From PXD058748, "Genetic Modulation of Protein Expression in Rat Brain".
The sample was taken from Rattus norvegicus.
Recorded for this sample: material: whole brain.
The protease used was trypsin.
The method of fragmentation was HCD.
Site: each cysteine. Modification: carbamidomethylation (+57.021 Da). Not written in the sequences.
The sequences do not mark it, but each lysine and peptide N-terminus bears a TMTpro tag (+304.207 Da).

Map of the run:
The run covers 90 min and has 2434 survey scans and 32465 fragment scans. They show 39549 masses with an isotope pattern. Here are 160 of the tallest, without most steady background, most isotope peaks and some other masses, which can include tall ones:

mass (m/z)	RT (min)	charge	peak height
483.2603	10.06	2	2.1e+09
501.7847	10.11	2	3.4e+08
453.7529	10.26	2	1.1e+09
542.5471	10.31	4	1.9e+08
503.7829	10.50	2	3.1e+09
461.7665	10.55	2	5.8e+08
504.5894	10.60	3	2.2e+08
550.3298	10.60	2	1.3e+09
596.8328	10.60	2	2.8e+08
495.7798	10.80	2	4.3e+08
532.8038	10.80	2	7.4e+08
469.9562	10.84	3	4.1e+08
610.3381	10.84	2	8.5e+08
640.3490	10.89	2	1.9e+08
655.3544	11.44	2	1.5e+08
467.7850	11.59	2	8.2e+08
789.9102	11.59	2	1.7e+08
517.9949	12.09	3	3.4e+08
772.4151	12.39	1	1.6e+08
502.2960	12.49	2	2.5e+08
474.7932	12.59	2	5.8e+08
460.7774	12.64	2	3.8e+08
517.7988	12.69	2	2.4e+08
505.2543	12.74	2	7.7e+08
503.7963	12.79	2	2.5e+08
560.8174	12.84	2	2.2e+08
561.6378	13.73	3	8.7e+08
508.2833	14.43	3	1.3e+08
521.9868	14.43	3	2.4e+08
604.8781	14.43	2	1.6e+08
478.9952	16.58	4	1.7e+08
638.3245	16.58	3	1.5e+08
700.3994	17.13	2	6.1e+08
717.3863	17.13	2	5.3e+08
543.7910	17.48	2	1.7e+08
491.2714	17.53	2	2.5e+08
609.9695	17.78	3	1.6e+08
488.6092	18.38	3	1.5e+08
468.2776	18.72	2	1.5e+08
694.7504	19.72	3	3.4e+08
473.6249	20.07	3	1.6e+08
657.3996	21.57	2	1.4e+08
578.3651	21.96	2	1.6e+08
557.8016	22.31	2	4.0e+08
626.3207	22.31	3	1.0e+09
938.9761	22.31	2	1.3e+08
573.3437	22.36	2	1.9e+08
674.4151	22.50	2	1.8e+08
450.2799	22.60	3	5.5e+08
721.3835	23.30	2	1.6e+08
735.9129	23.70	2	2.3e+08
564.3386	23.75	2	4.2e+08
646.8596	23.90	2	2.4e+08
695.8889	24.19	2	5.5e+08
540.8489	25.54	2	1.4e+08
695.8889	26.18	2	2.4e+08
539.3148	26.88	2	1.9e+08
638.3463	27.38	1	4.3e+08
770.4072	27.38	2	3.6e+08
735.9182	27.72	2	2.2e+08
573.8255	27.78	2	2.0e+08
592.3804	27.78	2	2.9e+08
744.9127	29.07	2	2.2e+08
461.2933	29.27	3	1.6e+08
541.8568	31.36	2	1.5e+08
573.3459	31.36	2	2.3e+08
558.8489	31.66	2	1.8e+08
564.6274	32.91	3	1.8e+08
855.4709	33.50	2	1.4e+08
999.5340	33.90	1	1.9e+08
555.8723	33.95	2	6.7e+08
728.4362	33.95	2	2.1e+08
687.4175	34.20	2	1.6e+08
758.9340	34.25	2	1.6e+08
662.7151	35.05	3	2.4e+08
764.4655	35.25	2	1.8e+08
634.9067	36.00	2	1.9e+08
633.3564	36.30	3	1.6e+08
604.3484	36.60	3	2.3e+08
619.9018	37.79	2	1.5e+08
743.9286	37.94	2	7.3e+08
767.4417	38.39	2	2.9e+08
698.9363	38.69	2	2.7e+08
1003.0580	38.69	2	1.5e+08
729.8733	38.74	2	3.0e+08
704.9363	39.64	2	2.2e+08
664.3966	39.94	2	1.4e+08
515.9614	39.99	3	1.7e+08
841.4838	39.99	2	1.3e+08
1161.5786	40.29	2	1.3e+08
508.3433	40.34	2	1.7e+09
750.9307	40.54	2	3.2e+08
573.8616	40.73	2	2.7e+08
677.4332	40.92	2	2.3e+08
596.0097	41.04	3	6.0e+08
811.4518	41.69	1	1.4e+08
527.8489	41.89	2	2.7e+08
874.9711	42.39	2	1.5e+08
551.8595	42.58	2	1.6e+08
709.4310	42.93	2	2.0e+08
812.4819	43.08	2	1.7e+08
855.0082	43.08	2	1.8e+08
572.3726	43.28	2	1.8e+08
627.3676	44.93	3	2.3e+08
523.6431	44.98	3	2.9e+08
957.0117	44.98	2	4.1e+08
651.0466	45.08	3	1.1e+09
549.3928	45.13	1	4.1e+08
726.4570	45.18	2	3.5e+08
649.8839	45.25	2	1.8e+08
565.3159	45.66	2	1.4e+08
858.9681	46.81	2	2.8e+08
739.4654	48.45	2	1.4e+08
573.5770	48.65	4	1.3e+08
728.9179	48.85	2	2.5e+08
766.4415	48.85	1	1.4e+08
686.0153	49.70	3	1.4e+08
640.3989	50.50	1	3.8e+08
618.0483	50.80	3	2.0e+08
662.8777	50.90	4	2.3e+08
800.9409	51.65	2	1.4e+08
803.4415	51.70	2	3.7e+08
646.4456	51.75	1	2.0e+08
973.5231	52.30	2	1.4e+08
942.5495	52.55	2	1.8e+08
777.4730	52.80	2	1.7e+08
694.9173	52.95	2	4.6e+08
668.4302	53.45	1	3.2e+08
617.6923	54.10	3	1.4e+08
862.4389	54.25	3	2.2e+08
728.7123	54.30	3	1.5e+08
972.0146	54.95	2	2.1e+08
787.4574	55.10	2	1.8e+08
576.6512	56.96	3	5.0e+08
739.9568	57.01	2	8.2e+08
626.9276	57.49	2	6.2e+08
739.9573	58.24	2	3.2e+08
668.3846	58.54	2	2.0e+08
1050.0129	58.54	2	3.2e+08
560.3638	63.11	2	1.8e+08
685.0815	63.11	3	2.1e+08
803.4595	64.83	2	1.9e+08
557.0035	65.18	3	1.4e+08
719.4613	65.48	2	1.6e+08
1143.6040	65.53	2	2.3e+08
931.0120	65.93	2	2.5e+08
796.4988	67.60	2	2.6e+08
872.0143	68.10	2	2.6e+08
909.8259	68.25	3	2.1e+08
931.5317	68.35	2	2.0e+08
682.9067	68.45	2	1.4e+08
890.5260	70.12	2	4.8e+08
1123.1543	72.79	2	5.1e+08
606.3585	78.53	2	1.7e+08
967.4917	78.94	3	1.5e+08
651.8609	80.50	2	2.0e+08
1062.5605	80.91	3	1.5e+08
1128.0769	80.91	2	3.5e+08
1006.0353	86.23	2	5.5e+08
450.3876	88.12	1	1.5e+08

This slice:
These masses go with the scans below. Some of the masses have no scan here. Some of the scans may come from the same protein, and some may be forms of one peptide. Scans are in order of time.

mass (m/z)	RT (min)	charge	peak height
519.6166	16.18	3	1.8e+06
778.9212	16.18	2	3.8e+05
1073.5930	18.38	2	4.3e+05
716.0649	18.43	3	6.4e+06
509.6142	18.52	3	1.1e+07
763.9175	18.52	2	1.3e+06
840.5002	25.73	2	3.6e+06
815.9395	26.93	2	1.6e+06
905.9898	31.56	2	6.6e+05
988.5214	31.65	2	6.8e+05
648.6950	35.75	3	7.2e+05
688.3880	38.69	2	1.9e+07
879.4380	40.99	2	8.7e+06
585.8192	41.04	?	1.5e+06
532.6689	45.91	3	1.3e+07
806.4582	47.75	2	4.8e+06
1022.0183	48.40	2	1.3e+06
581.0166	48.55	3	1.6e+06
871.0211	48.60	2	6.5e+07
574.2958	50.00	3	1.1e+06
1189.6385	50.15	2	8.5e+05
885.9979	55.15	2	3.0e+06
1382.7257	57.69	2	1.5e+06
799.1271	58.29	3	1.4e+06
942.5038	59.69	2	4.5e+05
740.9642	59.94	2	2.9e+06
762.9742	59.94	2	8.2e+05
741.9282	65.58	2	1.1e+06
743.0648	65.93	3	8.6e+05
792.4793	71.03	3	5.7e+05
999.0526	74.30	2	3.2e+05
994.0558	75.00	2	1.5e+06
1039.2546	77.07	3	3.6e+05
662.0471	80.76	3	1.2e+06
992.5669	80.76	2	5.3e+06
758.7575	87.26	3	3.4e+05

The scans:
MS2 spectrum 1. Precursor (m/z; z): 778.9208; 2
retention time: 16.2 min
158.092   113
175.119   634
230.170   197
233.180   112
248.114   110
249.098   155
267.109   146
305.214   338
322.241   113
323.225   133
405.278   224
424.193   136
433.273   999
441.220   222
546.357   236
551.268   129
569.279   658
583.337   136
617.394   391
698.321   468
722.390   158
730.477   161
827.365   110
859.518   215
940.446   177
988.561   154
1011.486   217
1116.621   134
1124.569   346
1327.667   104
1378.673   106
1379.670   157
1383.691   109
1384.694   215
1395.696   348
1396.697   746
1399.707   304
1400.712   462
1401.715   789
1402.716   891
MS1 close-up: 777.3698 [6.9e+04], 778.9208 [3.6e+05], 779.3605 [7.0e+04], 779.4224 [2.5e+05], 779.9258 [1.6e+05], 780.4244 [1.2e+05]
Peak identities: y1 175.119, y3 441.220, y4 569.279, y5 698.321, y6 827.365, y7 940.446, y8 1011.486, y9 1124.569, b1 433.273, b2 546.357, b3 617.394, b4 730.477, b5 859.518, b6 988.561, b7 1116.621, y1-NH3 158.092, y3-NH3 424.193, y4-H2O 551.268, a1 405.278, internal HE-H2O 249.098, internal HE 267.109, intact tag 305.214
Assignment: QLALEEQHER (0.99)
Source protein: HECT domain E3 ubiquitin protein ligase 4 (Hectd4, A0A8I5ZZM0)

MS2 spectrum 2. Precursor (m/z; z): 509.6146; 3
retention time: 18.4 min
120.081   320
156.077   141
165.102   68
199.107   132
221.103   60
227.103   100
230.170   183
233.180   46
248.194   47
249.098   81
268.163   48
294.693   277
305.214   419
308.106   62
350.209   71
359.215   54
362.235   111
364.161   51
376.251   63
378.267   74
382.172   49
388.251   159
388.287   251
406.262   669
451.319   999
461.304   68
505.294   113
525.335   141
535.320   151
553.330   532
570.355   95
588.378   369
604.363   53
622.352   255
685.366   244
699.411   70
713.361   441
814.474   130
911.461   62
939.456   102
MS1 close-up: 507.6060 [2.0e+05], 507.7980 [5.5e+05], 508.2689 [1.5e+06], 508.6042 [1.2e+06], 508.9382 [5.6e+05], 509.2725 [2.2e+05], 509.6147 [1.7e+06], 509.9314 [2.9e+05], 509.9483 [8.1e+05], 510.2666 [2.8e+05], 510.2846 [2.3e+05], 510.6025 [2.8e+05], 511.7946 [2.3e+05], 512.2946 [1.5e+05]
Peak identities: y1 451.319, y2 588.378, y2 2+ 294.693, y3 2+ 359.215, y4 814.474, b1 406.262, b2 553.330, b3 713.361, b5 939.456, y3-H2O 699.411, y3-H2O 2+ 350.209, b2-H2O 535.320, a1 378.267, a2 525.335, a3 685.366, a5 911.461, internal PE-CO 199.107, internal PE 227.103, internal FC 308.106, internal PEH 364.161, imm. F 120.081, intact tag 305.214
Assignment: TFCPEHK (0.99)
Source protein: Fatty acid synthase (Fasn, P12785)

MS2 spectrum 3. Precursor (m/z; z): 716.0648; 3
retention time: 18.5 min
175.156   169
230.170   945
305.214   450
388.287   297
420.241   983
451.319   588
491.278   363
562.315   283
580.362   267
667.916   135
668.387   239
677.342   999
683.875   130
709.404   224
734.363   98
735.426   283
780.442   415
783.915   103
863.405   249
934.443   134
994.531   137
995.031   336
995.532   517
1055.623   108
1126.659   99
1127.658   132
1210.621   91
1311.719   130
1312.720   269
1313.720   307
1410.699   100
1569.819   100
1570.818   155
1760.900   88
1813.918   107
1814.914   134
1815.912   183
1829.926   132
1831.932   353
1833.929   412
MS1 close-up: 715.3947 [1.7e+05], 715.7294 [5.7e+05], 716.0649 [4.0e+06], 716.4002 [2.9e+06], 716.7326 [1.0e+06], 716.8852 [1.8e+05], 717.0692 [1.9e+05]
Peak identities: y1 451.319, y2 580.362, y3 709.404, y4 780.442, y8 2+ 735.426, b1 420.241, b2 491.278, b3 562.315, b4 677.342, b5 734.363, b6 863.405, b7 934.443, b8 2+ 683.875, b10 2+ 783.915, intact tag 305.214
Assignment: DAADGEAKAEEK (0.99)
Source protein: Brain acid soluble protein 1 (Basp1, Q05175)

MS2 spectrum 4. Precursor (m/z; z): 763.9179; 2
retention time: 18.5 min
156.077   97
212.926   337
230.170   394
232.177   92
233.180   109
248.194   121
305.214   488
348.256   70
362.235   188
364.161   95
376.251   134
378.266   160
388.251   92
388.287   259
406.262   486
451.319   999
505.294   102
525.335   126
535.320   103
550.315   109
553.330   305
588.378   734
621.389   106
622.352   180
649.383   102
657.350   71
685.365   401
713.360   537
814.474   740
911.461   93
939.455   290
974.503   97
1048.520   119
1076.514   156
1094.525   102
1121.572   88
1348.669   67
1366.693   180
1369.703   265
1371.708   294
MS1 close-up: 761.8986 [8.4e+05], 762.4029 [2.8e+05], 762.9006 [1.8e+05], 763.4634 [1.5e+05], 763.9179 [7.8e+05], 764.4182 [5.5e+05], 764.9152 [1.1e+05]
Same neutral mass as scan 2, at another charge and at about the same time. The peaks in common include scan 2's b1, b2, b3, b5, y1, y2 and y4.
Peak identities: y1 451.319, y2 588.378, y4 814.474, y5 974.503, y6 1121.572, b1 406.262, b2 553.330, b3 713.360, b5 939.455, b6 1076.514, b2-H2O 535.320, a1 378.266, a2 525.335, a3 685.365, a5 911.461, a6 1048.520, internal PEH 364.161, intact tag 305.214
Assignment: TFCPEHK (0.99)
Source protein: Fatty acid synthase (Fasn, P12785)

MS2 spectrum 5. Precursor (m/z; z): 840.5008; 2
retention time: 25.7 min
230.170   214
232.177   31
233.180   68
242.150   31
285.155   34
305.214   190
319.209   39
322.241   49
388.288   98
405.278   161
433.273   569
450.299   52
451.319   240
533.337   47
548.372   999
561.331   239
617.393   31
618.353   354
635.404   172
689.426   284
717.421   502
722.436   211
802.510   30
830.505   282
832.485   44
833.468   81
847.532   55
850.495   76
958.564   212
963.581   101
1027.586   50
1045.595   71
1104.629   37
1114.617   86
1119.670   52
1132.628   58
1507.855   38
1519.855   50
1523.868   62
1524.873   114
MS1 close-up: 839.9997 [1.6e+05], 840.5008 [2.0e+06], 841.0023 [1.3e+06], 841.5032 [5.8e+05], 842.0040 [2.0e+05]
Peak identities: y1 451.319, y2 548.372, y3 635.404, y4 722.436, y5 850.495, y6 963.581, y8 1119.670, b1 433.273, b2 561.331, b3 618.353, b4 717.421, b5 830.505, b6 958.564, b7 1045.595, b8 1132.628, y3-H2O 617.393, y5-H2O 832.485, y5-NH3 833.468, b7-H2O 1027.586, b8-H2O 1114.617, a1 405.278, a2 533.337, a4 689.426, a5 802.510, a8 1104.629, internal LQ 242.150, internal QGV 285.155, intact tag 305.214
Assignment: QQGVLQSSPK (0.99)
Source protein: Phospholipid phosphatase-related protein type 4 (Plppr4, Q7TMB7)

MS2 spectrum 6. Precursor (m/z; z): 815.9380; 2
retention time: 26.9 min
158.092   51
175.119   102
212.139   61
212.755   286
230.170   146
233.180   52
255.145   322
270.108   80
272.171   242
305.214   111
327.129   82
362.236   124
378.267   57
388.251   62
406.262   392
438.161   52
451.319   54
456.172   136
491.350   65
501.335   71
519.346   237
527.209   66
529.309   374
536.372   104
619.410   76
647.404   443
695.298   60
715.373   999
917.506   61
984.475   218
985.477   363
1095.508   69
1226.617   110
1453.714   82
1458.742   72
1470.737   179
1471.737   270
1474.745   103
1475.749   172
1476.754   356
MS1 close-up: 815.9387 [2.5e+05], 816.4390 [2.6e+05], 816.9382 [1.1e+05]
Peak identities: y1 175.119, y2 272.171, y5 529.309, y7 715.373, y10 984.475, b1 406.262, b2 519.346, b3 647.404, y1-NH3 158.092, y2-NH3 255.145, y11-NH3 1095.508, b2-H2O 501.335, a1 378.267, a2 491.350, a3 619.410, internal PGD 270.108, internal PGDG 327.129, internal PGDGE 456.172, internal PGDGEA 527.209, intact tag 305.214
Assignment: TLQPGDGEASVPR (0.99)
Source protein: Multiple epidermal growth factor-like domains protein 8 (Megf8, Q9QYP0)

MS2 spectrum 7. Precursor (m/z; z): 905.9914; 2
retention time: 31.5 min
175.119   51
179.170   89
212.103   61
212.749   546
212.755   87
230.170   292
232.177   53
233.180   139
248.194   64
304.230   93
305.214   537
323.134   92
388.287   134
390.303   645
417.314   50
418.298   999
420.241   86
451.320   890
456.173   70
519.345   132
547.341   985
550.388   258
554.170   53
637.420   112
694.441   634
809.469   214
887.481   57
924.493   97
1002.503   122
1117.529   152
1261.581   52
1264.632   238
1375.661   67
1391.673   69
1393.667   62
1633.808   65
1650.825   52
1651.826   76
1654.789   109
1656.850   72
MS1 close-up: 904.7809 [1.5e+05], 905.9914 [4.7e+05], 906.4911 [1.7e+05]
Peak identities: y1 451.320, y2 550.388, y3 637.420, y4 694.441, y5 809.469, y6 924.493, y9 1264.632, y10 1393.667, b1 418.298, b2 547.341, b5 887.481, b6 1002.503, b7 1117.529, b9 1261.581, y10-H2O 1375.661, a1 390.303, a2 519.345, internal PN 212.103, internal PNED 456.173, intact tag 305.214
Assignment: IEPNEDDGSVK (0.99)
Source protein: Biorientation of chromosomes in cell division 1-like 1 (Bod1l1, M0RC54)

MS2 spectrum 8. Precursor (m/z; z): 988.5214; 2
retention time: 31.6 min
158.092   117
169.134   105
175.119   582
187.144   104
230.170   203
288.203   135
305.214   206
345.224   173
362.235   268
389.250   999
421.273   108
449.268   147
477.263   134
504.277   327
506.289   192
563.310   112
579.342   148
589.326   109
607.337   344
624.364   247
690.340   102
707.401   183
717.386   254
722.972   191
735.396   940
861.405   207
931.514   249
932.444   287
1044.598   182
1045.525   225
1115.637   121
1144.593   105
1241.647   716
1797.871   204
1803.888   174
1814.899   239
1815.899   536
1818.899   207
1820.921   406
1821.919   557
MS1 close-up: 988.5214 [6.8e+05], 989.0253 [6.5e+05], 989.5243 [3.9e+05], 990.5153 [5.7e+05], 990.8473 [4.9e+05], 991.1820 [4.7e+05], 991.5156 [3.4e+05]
Peak identities: y1 175.119, y2 288.203, y3 389.250, y4 504.277, y6 690.340, y8 861.405, y9 932.444, y10 1045.525, y11 1144.593, y12 1241.647, b1 362.235, b2 449.268, b3 506.289, b4 607.337, b5 735.396, b7 931.514, b8 1044.598, b9 1115.637, y1-NH3 158.092, b4-H2O 589.326, b5-H2O 717.386, a2 421.273, a4 579.342, a5 707.401, intact tag 305.214
Assignment: GSGTQPVLAGNGEDTIR (0.99)
Source protein: Potassium channel tetramerization domain containing 3 (Kctd3, D3ZNX0)

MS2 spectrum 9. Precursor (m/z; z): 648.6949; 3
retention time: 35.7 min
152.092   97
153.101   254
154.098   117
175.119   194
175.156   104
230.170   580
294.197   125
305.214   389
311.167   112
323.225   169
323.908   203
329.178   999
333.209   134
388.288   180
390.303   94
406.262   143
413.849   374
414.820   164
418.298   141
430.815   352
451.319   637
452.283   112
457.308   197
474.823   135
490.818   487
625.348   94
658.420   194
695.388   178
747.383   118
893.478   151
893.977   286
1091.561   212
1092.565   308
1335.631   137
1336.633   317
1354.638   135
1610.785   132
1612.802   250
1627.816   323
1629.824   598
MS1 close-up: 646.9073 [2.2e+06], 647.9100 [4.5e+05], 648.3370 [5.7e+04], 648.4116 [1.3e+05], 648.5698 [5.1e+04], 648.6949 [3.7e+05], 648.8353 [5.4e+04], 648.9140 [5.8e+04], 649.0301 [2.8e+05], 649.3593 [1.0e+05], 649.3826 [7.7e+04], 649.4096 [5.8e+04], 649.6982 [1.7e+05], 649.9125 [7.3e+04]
Peak identities: y1 451.319, y3 695.388, b1 406.262, b8 2+ 625.348, b10 2+ 747.383, b3-NH3 658.420, intact tag 305.214
Assignment: TLRISVCDEDK (0.50)
Source protein: Rabphilin-3A (Rph3a, P47709) (or a close relative), if the peptide is right

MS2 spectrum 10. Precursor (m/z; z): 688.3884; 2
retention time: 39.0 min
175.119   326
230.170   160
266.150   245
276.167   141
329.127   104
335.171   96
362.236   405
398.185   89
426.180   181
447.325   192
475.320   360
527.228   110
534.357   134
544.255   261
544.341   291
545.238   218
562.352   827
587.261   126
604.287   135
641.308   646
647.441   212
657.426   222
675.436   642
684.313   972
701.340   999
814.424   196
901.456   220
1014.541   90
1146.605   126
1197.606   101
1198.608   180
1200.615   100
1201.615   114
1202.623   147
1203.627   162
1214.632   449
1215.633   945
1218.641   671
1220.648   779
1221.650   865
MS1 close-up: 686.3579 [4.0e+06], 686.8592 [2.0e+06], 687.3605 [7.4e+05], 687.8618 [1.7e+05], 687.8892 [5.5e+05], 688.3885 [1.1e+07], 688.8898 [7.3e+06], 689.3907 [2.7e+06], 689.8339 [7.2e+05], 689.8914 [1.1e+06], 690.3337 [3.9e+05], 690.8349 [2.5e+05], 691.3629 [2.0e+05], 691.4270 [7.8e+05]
Peak identities: y1 175.119, y2 276.167, y5 604.287, y6 701.340, y7 814.424, y8 901.456, y9 1014.541, b1 362.236, b2 475.320, b3 562.352, b4 675.436, y5-NH3 587.261, y6-NH3 684.313, b3-H2O 544.341, b4-H2O 657.426, a2 447.325, a3 534.357, a4 647.441, internal PPA 266.150, internal PAC 329.127, internal PPAC 426.180, internal PPACT 527.228
Assignment: GLSLPPACTR (0.99)
Source protein: Creatine kinase U-type, mitochondrial (Ckmt1, P25809)

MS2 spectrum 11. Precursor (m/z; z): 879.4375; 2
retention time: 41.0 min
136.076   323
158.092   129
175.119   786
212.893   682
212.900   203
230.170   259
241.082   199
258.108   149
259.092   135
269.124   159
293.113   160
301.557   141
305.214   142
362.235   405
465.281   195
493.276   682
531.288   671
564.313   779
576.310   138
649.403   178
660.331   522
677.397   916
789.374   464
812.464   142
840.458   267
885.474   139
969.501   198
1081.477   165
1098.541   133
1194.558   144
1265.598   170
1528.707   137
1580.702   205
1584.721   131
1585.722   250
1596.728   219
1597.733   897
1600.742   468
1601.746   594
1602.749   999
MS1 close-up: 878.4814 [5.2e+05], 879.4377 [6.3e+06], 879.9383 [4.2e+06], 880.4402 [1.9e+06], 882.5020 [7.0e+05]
Peak identities: y1 175.119, y4 531.288, y5 660.331, y6 789.374, y8 1081.477, y9 1194.558, y10 1265.598, b1 362.235, b2 493.276, b3 564.313, b4 677.397, b5 840.458, b6 969.501, b7 1098.541, y1-NH3 158.092, a2 465.281, a4 649.403, a5 812.464, internal EE-H2O 241.082, internal EQ 258.108, internal EE 259.092, internal YE 293.113, imm. Y 136.076, intact tag 305.214
Assignment: GMALYEEEQVER (0.99)
Source protein: Rabphilin-3A (Rph3a, P47709)

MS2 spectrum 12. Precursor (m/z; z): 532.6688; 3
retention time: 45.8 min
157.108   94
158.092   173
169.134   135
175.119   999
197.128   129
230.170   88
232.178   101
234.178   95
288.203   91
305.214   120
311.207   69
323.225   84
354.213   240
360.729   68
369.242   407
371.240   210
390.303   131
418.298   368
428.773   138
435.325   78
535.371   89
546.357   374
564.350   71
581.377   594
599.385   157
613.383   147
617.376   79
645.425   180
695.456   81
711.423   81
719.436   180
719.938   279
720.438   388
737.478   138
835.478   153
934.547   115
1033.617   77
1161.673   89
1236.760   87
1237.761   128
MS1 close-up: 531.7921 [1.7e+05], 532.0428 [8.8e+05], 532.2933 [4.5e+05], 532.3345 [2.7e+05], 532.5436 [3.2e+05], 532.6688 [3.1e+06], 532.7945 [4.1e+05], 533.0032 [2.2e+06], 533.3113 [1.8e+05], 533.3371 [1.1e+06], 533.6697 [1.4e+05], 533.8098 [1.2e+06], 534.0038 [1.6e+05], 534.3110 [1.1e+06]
Peak identities: y1 175.119, y3 371.240, y5 581.377, y6 737.478, y6 2+ 369.242, b1 418.298, b2 546.357, b3 645.425, b8 2+ 613.383, y1-H2O 157.108, y1-NH3 158.092, y3-NH3 354.213, y5-NH3 564.350, y6-NH3 2+ 360.729, y7-NH3 835.478, y8-NH3 934.547, y9-NH3 1033.617, y10-NH3 1161.673, a1 390.303, internal PV-CO 169.134, internal PV 197.128, intact tag 305.214
Assignment: LQVVDRPLPVR (0.99)
Source protein: Fatty acid synthase (Fasn, P12785)

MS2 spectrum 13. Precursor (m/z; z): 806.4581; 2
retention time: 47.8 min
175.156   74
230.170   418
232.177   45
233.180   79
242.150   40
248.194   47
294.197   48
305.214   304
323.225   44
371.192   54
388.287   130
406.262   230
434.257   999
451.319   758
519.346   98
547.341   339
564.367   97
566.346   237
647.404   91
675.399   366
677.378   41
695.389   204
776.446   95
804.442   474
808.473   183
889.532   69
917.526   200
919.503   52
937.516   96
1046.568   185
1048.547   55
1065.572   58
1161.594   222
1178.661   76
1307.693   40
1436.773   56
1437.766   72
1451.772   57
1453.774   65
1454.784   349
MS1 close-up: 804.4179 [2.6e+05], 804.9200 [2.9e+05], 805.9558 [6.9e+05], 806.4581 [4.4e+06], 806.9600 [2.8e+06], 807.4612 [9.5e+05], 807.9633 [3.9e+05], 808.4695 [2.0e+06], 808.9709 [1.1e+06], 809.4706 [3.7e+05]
Peak identities: y1 451.319, y2 566.346, y3 695.389, y4 808.473, y5 937.516, y6 1065.572, y7 1178.661, b1 434.257, b2 547.341, b3 675.399, b4 804.442, b5 917.526, b6 1046.568, b7 1161.594, y3-H2O 677.378, y5-H2O 919.503, y6-NH3 1048.547, a1 406.262, a2 519.346, a3 647.404, a4 776.446, a5 889.532, internal IQ 242.150, internal IQE 371.192, intact tag 305.214
Assignment: EIQELEDK (0.75)

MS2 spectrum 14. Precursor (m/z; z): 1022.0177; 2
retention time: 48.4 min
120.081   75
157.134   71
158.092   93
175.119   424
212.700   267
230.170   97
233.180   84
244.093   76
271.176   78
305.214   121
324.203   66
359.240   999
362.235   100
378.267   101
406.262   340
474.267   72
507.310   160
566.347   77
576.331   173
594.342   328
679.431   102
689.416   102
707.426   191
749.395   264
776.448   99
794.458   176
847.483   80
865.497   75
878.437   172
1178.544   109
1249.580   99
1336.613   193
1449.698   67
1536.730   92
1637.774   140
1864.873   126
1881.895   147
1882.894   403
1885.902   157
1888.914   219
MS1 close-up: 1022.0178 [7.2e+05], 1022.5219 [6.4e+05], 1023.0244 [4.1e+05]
Peak identities: y1 175.119, y3 359.240, y4 474.267, y6 749.395, y7 878.437, y10 1178.544, y11 1249.580, y12 1336.613, y13 1449.698, y14 1536.730, y15 1637.774, b1 406.262, b2 507.310, b3 594.342, b4 707.426, b5 794.458, b6 865.497, y1-NH3 158.092, y2-NH3 271.176, b3-H2O 576.331, b4-H2O 689.416, b5-H2O 776.448, b6-H2O 847.483, a1 378.267, a3 566.347, a4 679.431, internal NE 244.093, imm. F 120.081, intact tag 305.214
Assignment: TTSISAGNEEFQDAIR (0.99)
Source protein: Centrosomal protein of 76 kDa (Cep76, A6IXV7)

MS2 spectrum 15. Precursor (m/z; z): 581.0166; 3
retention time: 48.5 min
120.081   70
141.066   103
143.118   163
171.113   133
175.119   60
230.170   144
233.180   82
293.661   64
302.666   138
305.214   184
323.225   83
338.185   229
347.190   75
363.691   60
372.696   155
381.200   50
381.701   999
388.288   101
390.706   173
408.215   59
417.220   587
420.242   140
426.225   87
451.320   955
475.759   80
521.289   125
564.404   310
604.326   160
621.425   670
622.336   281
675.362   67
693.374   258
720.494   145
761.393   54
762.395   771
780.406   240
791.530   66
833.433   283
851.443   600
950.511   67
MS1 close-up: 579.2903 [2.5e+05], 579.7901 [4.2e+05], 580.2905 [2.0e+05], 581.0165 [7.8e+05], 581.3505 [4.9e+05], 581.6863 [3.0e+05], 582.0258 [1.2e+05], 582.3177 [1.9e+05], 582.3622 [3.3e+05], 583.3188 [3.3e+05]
Peak identities: y1 451.320, y2 564.404, y3 621.425, y4 720.494, y5 791.530, b1 420.242, b2 521.289, b3 622.336, b4 693.374, b5 780.406, b6 851.443, b7 950.511, b3-H2O 604.326, b4-H2O 675.362, b5-H2O 762.395, b6-H2O 833.433, internal AV-CO 143.118, internal AV 171.113, intact tag 305.214
Assignment: DTTASAVAVGLK (0.99)
Source protein: Trifunctional enzyme subunit alpha, mitochondrial (Hadha, Q64428)

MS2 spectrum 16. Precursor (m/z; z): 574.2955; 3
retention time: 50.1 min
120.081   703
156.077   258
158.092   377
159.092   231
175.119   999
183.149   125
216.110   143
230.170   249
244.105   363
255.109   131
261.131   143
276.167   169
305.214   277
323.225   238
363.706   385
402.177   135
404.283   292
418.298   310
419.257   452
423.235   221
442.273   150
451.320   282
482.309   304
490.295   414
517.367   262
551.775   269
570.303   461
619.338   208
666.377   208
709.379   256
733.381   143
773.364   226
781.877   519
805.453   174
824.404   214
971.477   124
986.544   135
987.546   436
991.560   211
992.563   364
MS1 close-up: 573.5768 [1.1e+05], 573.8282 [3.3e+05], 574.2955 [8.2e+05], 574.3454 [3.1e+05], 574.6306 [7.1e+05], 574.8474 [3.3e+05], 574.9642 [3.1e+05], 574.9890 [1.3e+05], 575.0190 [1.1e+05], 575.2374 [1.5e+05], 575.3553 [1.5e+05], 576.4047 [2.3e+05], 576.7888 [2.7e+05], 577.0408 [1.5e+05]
Peak identities: y1 175.119, y2 276.167, y3 423.235, y4 570.303, y5 2+ 363.706, y8 2+ 551.775, b1 419.257, b2 490.295, b3 619.338, b4 733.381, y1-NH3 158.092, y5-NH3 709.379, y6-NH3 824.404, y7-NH3 971.477, imm. F 120.081, intact tag 305.214
Assignment: NAENFDRFFTR (0.99)
Source protein: Protein kinase C beta type (Prkcb1, A6I8X6)

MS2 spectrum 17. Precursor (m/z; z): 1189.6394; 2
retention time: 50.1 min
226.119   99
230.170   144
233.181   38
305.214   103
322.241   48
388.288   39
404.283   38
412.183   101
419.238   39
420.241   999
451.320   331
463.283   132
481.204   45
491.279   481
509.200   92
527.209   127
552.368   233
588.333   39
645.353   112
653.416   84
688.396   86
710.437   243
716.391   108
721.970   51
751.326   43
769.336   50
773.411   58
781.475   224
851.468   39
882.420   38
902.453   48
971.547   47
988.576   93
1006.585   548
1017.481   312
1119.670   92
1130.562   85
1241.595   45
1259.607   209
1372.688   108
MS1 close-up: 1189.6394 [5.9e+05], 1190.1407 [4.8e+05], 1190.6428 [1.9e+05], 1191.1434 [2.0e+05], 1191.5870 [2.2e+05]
Peak identities: y1 451.320, y2 552.368, y3 653.416, y4 710.437, y5 781.475, y7 1006.585, y8 1119.670, b1 420.241, b2 491.279, b3 588.333, b4 645.353, b5 716.391, b6 773.411, b7 902.453, b8 1017.481, b9 1130.562, b10 1259.607, b11 1372.688, y7-H2O 988.576, b10-H2O 1241.595, a2 463.283, a5 688.396, internal PQ 226.119, internal PGAGE 412.183, internal PGAGED 527.209, intact tag 305.214
Assignment: DAPGAGEDIELPQAGTTK (0.99)
Source protein: Glutamate-rich 5 (Erich5, F1M6T7)

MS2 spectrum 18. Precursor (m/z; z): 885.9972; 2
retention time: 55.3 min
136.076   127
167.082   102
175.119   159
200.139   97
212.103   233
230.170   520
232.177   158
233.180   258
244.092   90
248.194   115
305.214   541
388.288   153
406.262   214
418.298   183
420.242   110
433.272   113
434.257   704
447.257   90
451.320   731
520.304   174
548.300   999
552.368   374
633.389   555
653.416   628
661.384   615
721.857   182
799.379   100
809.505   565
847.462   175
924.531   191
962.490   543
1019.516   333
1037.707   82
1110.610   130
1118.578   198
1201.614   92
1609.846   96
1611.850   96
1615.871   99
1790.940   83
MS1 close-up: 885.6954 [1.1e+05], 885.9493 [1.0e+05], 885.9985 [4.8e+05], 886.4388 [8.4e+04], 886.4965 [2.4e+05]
Peak identities: y1 451.320, y2 552.368, y3 653.416, y5 809.505, y6 924.531, y7 1110.610, b1 434.257, b2 548.300, b3 661.384, b4 847.462, b5 962.490, b6 1019.516, b7 1118.578, b8-H2O 1201.614, a1 406.262, a2 520.304, a3 633.389, intact tag 305.214
Assignment: ENIWDGVTTK (0.99)
Source protein: Protein kinase C beta type (Prkcb1, A6I8X6)

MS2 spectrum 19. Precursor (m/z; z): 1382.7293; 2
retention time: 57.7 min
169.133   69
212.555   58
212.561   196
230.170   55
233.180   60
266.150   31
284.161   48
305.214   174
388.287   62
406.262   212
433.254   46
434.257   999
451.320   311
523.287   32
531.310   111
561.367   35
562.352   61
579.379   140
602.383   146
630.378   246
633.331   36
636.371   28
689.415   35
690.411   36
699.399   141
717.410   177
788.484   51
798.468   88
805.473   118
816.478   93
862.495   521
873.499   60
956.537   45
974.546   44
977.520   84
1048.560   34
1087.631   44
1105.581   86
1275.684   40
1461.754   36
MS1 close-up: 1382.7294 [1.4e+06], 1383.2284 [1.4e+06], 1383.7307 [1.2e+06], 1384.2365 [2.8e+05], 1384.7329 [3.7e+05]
Peak identities: y1 451.320, y2 579.379, y4 805.473, y5 862.495, y6 977.520, y7 1048.560, y8 1105.581, y10 1275.684, y12 1461.754, b1 434.257, b2 531.310, b3 630.378, b4 717.410, b5 816.478, b6 873.499, b7 974.546, b8 1087.631, y2-H2O 561.367, y2-NH3 562.352, y3-H2O 690.411, b4-H2O 699.399, b5-H2O 798.468, b7-H2O 956.537, a1 406.262, a3 602.383, a4 689.415, a5 788.484, internal PVS-H2O 266.150, internal PVS 284.161, intact tag 305.214
Assignment: EPVSVGTLSEGEGLGADGPEQK (0.99)
Source protein: Splicing factor, arginine/serine-rich 14 (Predicted) (Sugp2, A6KA71)

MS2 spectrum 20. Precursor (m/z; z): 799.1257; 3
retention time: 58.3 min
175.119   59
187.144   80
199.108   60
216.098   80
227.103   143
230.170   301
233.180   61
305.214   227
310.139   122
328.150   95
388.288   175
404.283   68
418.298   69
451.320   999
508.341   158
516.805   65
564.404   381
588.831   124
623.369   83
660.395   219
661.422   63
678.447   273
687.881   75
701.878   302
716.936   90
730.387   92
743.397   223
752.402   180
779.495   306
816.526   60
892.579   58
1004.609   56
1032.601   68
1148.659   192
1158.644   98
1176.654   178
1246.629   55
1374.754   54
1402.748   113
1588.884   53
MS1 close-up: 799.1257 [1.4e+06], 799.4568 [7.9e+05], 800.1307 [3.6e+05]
Peak identities: y1 451.320, y2 564.404, y3 678.447, y4 779.495, y5 892.579, b1 418.298, b4 816.526, b6 1032.601, b6 2+ 516.805, b8 1176.654, b8 2+ 588.831, b10 1402.748, b10 2+ 701.878, b11 2+ 752.402, y3-NH3 661.422, b8-H2O 1158.644, b11-H2O 2+ 743.397, a6 1004.609, a8 1148.659, a10 1374.754, internal PE-CO 199.108, internal TN 216.098, internal PE 227.103, internal PET-H2O 310.139, internal PET 328.150, intact tag 305.214
Assignment: LRLESEGSPETLTNLK (0.99)
Source protein: Very-long-chain (3R)-3-hydroxyacyl-CoA dehydratase (Hacd3, A6J5D7)

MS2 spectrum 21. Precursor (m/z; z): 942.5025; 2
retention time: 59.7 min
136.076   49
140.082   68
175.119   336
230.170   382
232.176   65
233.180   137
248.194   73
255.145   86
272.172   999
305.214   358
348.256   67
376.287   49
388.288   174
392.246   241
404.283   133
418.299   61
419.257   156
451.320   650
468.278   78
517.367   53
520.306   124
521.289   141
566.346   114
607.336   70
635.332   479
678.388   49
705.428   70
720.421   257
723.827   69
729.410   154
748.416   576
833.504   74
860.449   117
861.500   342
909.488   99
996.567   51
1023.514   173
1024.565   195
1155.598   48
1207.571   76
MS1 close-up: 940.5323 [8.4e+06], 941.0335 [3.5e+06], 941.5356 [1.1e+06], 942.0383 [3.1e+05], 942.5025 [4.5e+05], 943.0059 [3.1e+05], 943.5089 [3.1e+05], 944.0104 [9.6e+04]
Peak identities: y1 451.320, y2 566.346, y3 729.410, y4 860.449, y5 1023.514, b1 392.246, b2 521.289, b3 635.332, b4 748.416, b5 861.500, b6 1024.565, b7 1155.598, a3 607.336, a4 720.421, a5 833.504, a6 996.567, imm. Y 136.076, intact tag 305.214
Assignment: SENLIYMYDK (0.99)
Source protein: Transforming growth factor, beta receptor associated protein 1 (Tgfbrap1, A0A0G2JV19)

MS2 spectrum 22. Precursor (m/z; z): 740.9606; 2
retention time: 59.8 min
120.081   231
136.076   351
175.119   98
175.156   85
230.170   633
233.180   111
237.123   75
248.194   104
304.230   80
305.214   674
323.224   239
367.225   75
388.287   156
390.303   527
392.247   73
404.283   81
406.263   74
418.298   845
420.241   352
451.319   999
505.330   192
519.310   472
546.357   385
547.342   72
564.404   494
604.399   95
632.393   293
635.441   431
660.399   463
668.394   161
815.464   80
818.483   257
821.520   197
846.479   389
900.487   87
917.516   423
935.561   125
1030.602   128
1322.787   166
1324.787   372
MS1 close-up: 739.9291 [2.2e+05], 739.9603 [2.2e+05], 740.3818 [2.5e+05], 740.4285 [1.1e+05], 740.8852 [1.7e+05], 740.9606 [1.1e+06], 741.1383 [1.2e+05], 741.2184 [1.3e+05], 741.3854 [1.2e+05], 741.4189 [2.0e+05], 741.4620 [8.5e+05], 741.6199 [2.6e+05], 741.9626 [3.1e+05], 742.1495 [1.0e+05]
Peak identities: y1 451.319, y2 564.404, y3 635.441, y4 821.520, y5 935.561, b1 418.298, b2 546.357, b3 660.399, b4 846.479, b5 917.516, b6 1030.602, b5-NH3 900.487, a1 390.303, a4 818.483, intact tag 305.214
Assignment: LQNWALK (0.99)
Source protein: Guanidinoacetate N-methyltransferase (Gamt, P10868)

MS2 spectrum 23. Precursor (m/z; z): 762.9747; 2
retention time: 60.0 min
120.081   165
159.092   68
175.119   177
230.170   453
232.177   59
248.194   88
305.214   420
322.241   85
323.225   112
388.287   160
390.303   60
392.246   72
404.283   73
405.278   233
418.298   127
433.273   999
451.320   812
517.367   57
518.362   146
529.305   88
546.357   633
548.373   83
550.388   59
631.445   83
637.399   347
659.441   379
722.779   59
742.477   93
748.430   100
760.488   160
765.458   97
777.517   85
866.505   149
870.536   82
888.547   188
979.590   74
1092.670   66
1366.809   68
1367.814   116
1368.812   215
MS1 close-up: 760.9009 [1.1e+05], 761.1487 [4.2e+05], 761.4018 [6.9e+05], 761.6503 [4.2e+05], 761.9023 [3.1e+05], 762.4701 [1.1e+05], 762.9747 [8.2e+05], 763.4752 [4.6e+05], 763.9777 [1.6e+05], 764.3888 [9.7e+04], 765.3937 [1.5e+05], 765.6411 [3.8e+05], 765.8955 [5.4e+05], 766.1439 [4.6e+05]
Peak identities: y1 451.320, y2 637.399, y3 765.458, y4 866.505, y5 979.590, y6 1092.670, b1 433.273, b2 546.357, b3 659.441, b4 760.488, b5 888.547, y3-NH3 748.430, b4-H2O 742.477, b5-H2O 870.536, a1 405.278, a2 518.362, a3 631.445, imm. W 159.092, intact tag 305.214
Assignment: QLLTQWK (0.99)
Source protein: Phospholipid phosphatase-related protein type 4 (Plppr4, Q7TMB7)

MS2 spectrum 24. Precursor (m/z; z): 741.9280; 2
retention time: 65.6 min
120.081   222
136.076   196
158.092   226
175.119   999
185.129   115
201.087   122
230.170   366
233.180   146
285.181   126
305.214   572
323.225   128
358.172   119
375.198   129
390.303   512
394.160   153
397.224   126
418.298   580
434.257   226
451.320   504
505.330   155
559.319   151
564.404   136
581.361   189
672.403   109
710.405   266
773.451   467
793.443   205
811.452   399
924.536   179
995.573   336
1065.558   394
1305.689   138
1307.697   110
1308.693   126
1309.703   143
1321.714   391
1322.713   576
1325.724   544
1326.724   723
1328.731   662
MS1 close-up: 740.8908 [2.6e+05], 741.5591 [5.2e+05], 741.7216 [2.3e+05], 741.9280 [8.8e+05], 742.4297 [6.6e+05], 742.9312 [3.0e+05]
Peak identities: y1 175.119, y3 375.198, y5 559.319, y6 672.403, y7 773.451, y9 1065.558, b1 418.298, b2 581.361, b3 710.405, b4 811.452, b5 924.536, b6 995.573, y1-NH3 158.092, y3-NH3 358.172, b4-H2O 793.443, a1 390.303, internal LA 185.129, internal AE 201.087, internal YET 394.160, imm. Y 136.076, intact tag 305.214
Assignment: IYETLALAER (0.99)
Source protein: Lariat debranching enzyme (Dbr1, A6I2E0)

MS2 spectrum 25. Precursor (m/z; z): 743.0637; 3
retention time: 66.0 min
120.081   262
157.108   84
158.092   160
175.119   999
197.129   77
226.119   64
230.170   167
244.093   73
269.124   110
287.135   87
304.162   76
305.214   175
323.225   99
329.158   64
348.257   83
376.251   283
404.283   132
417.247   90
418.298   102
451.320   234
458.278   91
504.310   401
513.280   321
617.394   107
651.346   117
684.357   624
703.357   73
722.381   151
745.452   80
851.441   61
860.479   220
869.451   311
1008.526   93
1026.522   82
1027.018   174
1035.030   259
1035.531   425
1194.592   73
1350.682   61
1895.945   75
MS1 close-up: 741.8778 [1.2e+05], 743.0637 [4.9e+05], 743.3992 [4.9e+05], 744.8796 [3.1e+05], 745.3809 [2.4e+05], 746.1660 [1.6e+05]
Peak identities: y1 175.119, y2 304.162, y3 417.247, y5 651.346, y6 722.381, y7 869.451, y8 2+ 513.280, y11 2+ 684.357, b1 376.251, b2 504.310, b3 617.394, b4 745.452, b5 860.479, y1-H2O 157.108, y1-NH3 158.092, y2-NH3 287.135, y7-H2O 851.441, y8-NH3 1008.526, y11-NH3 1350.682, a1 348.257, internal QD 244.093, imm. F 120.081, intact tag 305.214
Assignment: AQLQDLNDRFASFIER (0.99)
Source protein: Neurofilament light polypeptide (Nefl, P19527)

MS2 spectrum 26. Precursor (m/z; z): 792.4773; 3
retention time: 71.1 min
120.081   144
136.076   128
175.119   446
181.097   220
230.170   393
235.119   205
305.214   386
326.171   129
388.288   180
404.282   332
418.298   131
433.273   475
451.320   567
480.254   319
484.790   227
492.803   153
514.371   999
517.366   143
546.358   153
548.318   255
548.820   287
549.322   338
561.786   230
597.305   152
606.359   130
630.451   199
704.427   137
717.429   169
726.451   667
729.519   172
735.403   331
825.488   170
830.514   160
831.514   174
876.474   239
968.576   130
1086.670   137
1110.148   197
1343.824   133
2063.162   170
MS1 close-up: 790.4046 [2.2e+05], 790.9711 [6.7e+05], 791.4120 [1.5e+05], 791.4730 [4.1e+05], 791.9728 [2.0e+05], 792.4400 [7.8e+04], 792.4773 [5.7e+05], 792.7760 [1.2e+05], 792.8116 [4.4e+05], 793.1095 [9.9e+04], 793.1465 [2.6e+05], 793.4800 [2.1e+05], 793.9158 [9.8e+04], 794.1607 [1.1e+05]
Peak identities: y1 175.119, y4 514.371, y6 726.451, y8 968.576, y8 2+ 484.790, b1 433.273, b2 546.358, b5 876.474, b7 2+ 704.427, b9 2+ 825.488, internal PDI 326.171, intact tag 305.214
Assignment: QISQDVKLEPDILLR (0.99)
Source protein: AMP deaminase 2 (Ampd2, Q02356)

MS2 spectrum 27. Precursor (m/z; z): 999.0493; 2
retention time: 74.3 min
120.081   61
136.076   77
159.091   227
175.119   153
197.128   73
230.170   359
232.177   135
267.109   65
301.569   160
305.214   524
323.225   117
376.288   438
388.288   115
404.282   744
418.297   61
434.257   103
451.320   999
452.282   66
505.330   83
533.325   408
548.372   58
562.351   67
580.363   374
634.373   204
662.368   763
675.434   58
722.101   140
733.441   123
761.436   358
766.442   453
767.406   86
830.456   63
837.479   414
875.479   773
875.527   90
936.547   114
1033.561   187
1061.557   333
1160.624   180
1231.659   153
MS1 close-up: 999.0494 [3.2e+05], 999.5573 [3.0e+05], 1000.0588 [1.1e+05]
Peak identities: y1 451.320, y2 580.363, y3 766.442, y4 837.479, y5 936.547, b1 404.282, b2 533.325, b3 662.368, b4 761.436, b5 875.479, b6 1061.557, b7 1160.624, b8 1231.659, y2-H2O 562.351, a1 376.288, a2 505.330, a3 634.373, a4 733.441, a6 1033.561, imm. W 159.091, intact tag 305.214
Assignment: VEEVNWVAWEK (0.99)
Source protein: Transient receptor potential cation channel, subfamily V, member 2 (Trpv2, A0A0G2JSH6)

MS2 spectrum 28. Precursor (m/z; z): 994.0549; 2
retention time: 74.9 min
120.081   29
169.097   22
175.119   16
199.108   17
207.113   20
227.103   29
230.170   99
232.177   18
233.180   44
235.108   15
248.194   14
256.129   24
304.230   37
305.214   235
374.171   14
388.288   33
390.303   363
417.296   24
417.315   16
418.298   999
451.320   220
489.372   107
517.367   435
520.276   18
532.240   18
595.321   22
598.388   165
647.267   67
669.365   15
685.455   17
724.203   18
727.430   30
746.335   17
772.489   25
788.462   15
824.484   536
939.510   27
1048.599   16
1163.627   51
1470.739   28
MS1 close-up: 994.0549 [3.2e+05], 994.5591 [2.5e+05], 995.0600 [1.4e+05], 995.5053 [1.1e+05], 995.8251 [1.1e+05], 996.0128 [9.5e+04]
Peak identities: y1 451.320, y2 598.388, y3 727.430, y4 824.484, y5 939.510, y10 1470.739, b1 418.298, b2 517.367, b4 685.455, b5 772.489, b7 1048.599, b8 1163.627, a1 390.303, a2 489.372, internal PA 169.097, internal PE-CO 199.108, internal SF-CO 207.113, internal PE 227.103, internal SF 235.108, internal PAS 256.129, internal PEF 374.171, internal PASFE 532.240, internal PASFED 647.267, imm. F 120.081, intact tag 305.214
Assignment: LVPASFEDPEFK (0.99)
Source protein: Arginyl-tRNA--protein transferase 1 (Ate1, A0A8I6AL43)

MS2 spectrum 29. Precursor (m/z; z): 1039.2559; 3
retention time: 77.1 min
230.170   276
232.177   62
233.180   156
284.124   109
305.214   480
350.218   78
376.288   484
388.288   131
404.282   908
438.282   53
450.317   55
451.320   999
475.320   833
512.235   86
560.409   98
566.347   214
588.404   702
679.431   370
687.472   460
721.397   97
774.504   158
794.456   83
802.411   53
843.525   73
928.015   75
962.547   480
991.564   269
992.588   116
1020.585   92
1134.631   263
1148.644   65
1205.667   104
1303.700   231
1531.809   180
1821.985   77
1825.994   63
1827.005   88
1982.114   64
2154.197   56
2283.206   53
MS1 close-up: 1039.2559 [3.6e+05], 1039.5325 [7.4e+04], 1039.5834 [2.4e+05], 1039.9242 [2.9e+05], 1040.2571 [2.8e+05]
Peak identities: y1 451.320, y2 566.347, y3 679.431, y4 794.456, y6 962.547, y8 1148.644, y16 1982.114, y16 2+ 991.564, b1 404.282, b2 475.320, b3 588.404, b4 687.472, b5 774.504, b9 1134.631, b10 1205.667, b16 2+ 928.015, b19 2154.197, b6-H2O 843.525, a1 376.288, a3 560.409, internal DAP 284.124, internal APLR 438.282, internal PADLD 512.235, intact tag 305.214
Assignment: VALVSSASDAPLRGPEISVPADLDK (0.99)
Source protein: Utrophin (Utrn, G3V7L1)

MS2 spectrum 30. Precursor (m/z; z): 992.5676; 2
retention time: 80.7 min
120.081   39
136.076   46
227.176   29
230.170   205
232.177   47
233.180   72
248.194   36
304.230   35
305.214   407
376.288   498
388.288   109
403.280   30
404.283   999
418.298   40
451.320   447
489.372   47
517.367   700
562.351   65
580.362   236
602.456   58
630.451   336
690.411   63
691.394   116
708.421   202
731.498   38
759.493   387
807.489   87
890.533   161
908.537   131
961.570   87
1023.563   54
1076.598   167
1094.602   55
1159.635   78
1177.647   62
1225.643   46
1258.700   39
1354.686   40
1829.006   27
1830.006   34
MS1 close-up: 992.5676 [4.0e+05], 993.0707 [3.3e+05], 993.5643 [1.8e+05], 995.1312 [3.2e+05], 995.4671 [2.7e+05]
Peak identities: y1 451.320, y2 580.362, y3 708.421, y4 807.489, y5 908.537, y6 1023.563, y7 1094.602, y8 1225.643, y9 1354.686, b1 404.283, b2 517.367, b3 630.451, b4 759.493, b5 890.533, b6 961.570, b7 1076.598, b8 1177.647, y2-H2O 562.351, y3-H2O 690.411, y3-NH3 691.394, b8-H2O 1159.635, b9-H2O 1258.700, a1 376.288, a2 489.372, a3 602.456, a4 731.498, internal LI 227.176, intact tag 305.214
Assignment: VLIEMADTVQEK (0.99)
Source protein: Inactive phospholipase C-like protein 1 (Plcl1, Q62688)

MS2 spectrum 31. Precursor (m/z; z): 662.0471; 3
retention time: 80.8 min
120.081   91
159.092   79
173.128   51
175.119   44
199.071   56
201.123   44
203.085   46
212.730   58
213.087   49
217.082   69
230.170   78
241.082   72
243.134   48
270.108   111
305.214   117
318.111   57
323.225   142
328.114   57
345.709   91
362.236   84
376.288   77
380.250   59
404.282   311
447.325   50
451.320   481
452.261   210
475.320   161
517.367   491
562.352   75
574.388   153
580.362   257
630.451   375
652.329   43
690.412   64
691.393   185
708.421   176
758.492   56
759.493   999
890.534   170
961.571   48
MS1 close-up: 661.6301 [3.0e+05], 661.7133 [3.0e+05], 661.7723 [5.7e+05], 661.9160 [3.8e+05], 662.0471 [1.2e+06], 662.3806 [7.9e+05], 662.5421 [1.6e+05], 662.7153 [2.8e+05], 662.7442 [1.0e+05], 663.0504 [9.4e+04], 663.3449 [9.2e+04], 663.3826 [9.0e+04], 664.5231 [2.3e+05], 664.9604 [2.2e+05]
The same neutral mass as scan 30, at another charge and at about the same time. Shared peaks include that scan's b2, b3, b4, b5, b6, y1, y2 and y3.
Peak identities: y1 451.320, y2 580.362, y3 708.421, b1 404.282, b2 517.367, b3 630.451, b4 759.493, b5 890.534, b6 961.571, y2-H2O 562.352, y3-H2O 690.412, y3-NH3 691.393, y3-H2O 2+ 345.709, a1 376.288, internal TV-CO 173.128, internal DT-H2O 199.071, internal TV 201.123, internal MA 203.085, internal DT 217.082, internal IE 243.134, internal MAD 318.111, intact tag 305.214
Assignment: VLIEMADTVQEK (0.99)
Source protein: Inactive phospholipase C-like protein 1 (Plcl1, Q62688)

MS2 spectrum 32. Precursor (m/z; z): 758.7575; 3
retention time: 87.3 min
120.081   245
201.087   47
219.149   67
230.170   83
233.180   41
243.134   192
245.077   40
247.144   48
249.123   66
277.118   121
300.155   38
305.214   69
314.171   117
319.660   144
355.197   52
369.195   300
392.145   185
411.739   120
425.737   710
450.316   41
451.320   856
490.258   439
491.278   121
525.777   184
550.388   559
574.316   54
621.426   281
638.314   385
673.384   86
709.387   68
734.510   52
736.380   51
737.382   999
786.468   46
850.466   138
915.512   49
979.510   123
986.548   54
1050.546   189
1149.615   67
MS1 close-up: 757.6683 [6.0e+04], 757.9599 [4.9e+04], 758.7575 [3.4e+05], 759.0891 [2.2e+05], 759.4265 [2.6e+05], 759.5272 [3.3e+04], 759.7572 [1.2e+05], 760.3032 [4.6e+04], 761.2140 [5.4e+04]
Peak identities: y1 451.320, y2 550.388, y3 621.426, y4 734.510, b2 491.278, b3 638.314, b4 737.382, b5 850.466, b6 979.510, b7 1050.546, b8 1149.615, b3-CH4SO 574.316, b4-CH4SO 673.384, b5-CH4SO 786.468, b6-CH4SO 915.512, b7-CH4SO 986.548, a4 709.387, internal EA 201.087, internal VF-CO 219.149, internal IE 243.134, internal ED 245.077, internal VF 247.144, internal FE-CO 249.123, internal FE 277.118, internal EAV 300.155, internal IEA 314.171, internal FED 392.145, imm. F 120.081, intact tag 305.214
Assignment: ADM(ox)VIEAVFEDLAVK (0.99)
Source protein: Trifunctional enzyme subunit alpha, mitochondrial (Hadha, Q64428)

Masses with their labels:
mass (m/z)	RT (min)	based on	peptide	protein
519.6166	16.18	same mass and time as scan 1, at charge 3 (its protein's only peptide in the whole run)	QLALEEQHER	Hectd4 (rests on one peptide)
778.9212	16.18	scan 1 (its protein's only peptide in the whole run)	QLALEEQHER	Hectd4 (rests on one peptide)
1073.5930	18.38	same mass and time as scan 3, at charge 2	DAADGEAKAEEK	Basp1
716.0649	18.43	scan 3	DAADGEAKAEEK	Basp1
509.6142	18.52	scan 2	TFCPEHK	Fasn
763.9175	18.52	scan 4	TFCPEHK	Fasn
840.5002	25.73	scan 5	QQGVLQSSPK	Plppr4
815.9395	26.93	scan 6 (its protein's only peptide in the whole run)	TLQPGDGEASVPR	Megf8 (rests on one peptide)
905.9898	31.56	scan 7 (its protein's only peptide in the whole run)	IEPNEDDGSVK	Bod1l1 (rests on one peptide)
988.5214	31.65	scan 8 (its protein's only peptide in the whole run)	GSGTQPVLAGNGEDTIR	Kctd3 (rests on one peptide)
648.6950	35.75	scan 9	TLRISVCDEDK (uncertain)	Rph3a (or a close relative), if the peptide is right
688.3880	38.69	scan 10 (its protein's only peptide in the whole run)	GLSLPPACTR	Ckmt1 (rests on one peptide)
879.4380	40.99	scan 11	GMALYEEEQVER	Rph3a
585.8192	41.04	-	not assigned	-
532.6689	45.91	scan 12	LQVVDRPLPVR	Fasn
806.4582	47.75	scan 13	EIQELEDK (uncertain)	-
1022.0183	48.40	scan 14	TTSISAGNEEFQDAIR	Cep76
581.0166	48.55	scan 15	DTTASAVAVGLK	Hadha
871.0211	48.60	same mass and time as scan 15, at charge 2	DTTASAVAVGLK	Hadha
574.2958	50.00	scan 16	NAENFDRFFTR	Prkcb1
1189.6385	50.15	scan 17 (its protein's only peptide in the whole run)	DAPGAGEDIELPQAGTTK	Erich5 (rests on one peptide)
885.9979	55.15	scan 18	ENIWDGVTTK	Prkcb1
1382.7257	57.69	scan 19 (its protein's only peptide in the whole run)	EPVSVGTLSEGEGLGADGPEQK	Sugp2 (rests on one peptide)
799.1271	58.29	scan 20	LRLESEGSPETLTNLK	Hacd3
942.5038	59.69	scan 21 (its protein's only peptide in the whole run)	SENLIYMYDK	Tgfbrap1 (rests on one peptide)
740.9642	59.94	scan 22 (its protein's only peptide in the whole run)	LQNWALK	Gamt (rests on one peptide)
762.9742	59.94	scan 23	QLLTQWK	Plppr4
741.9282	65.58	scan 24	IYETLALAER	Dbr1
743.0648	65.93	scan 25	AQLQDLNDRFASFIER	Nefl
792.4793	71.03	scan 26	QISQDVKLEPDILLR	Ampd2
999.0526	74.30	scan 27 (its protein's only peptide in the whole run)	VEEVNWVAWEK	Trpv2 (rests on one peptide)
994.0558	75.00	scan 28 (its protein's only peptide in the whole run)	LVPASFEDPEFK	Ate1 (rests on one peptide)
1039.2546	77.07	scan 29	VALVSSASDAPLRGPEISVPADLDK	Utrn
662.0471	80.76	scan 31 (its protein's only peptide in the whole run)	VLIEMADTVQEK	Plcl1 (rests on one peptide)
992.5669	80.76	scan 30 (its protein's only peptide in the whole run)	VLIEMADTVQEK	Plcl1 (rests on one peptide)
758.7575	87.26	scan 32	ADM(ox)VIEAVFEDLAVK	Hadha

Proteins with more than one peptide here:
- Scans 2, 4 and 12: 2 peptides of Fatty acid synthase (Fasn, P12785). These scans cover residues 374-384 and 1873-1879 of its 2505 residues.
- Scans 5 and 23: 2 peptides of Phospholipid phosphatase-related protein type 4 (Plppr4, Q7TMB7). These scans cover residues 447-453 and 587-596 of its 766 residues.
- Scans 15 and 32: 2 peptides of Trifunctional enzyme subunit alpha, mitochondrial (Hadha, Q64428). These scans cover residues 441-455 and 520-531 of its 763 residues.
- Scans 16 and 18: 2 peptides of Protein kinase C beta type (Prkcb1, A6I8X6). These scans cover residues 361-370 and 496-506 of its 544 residues.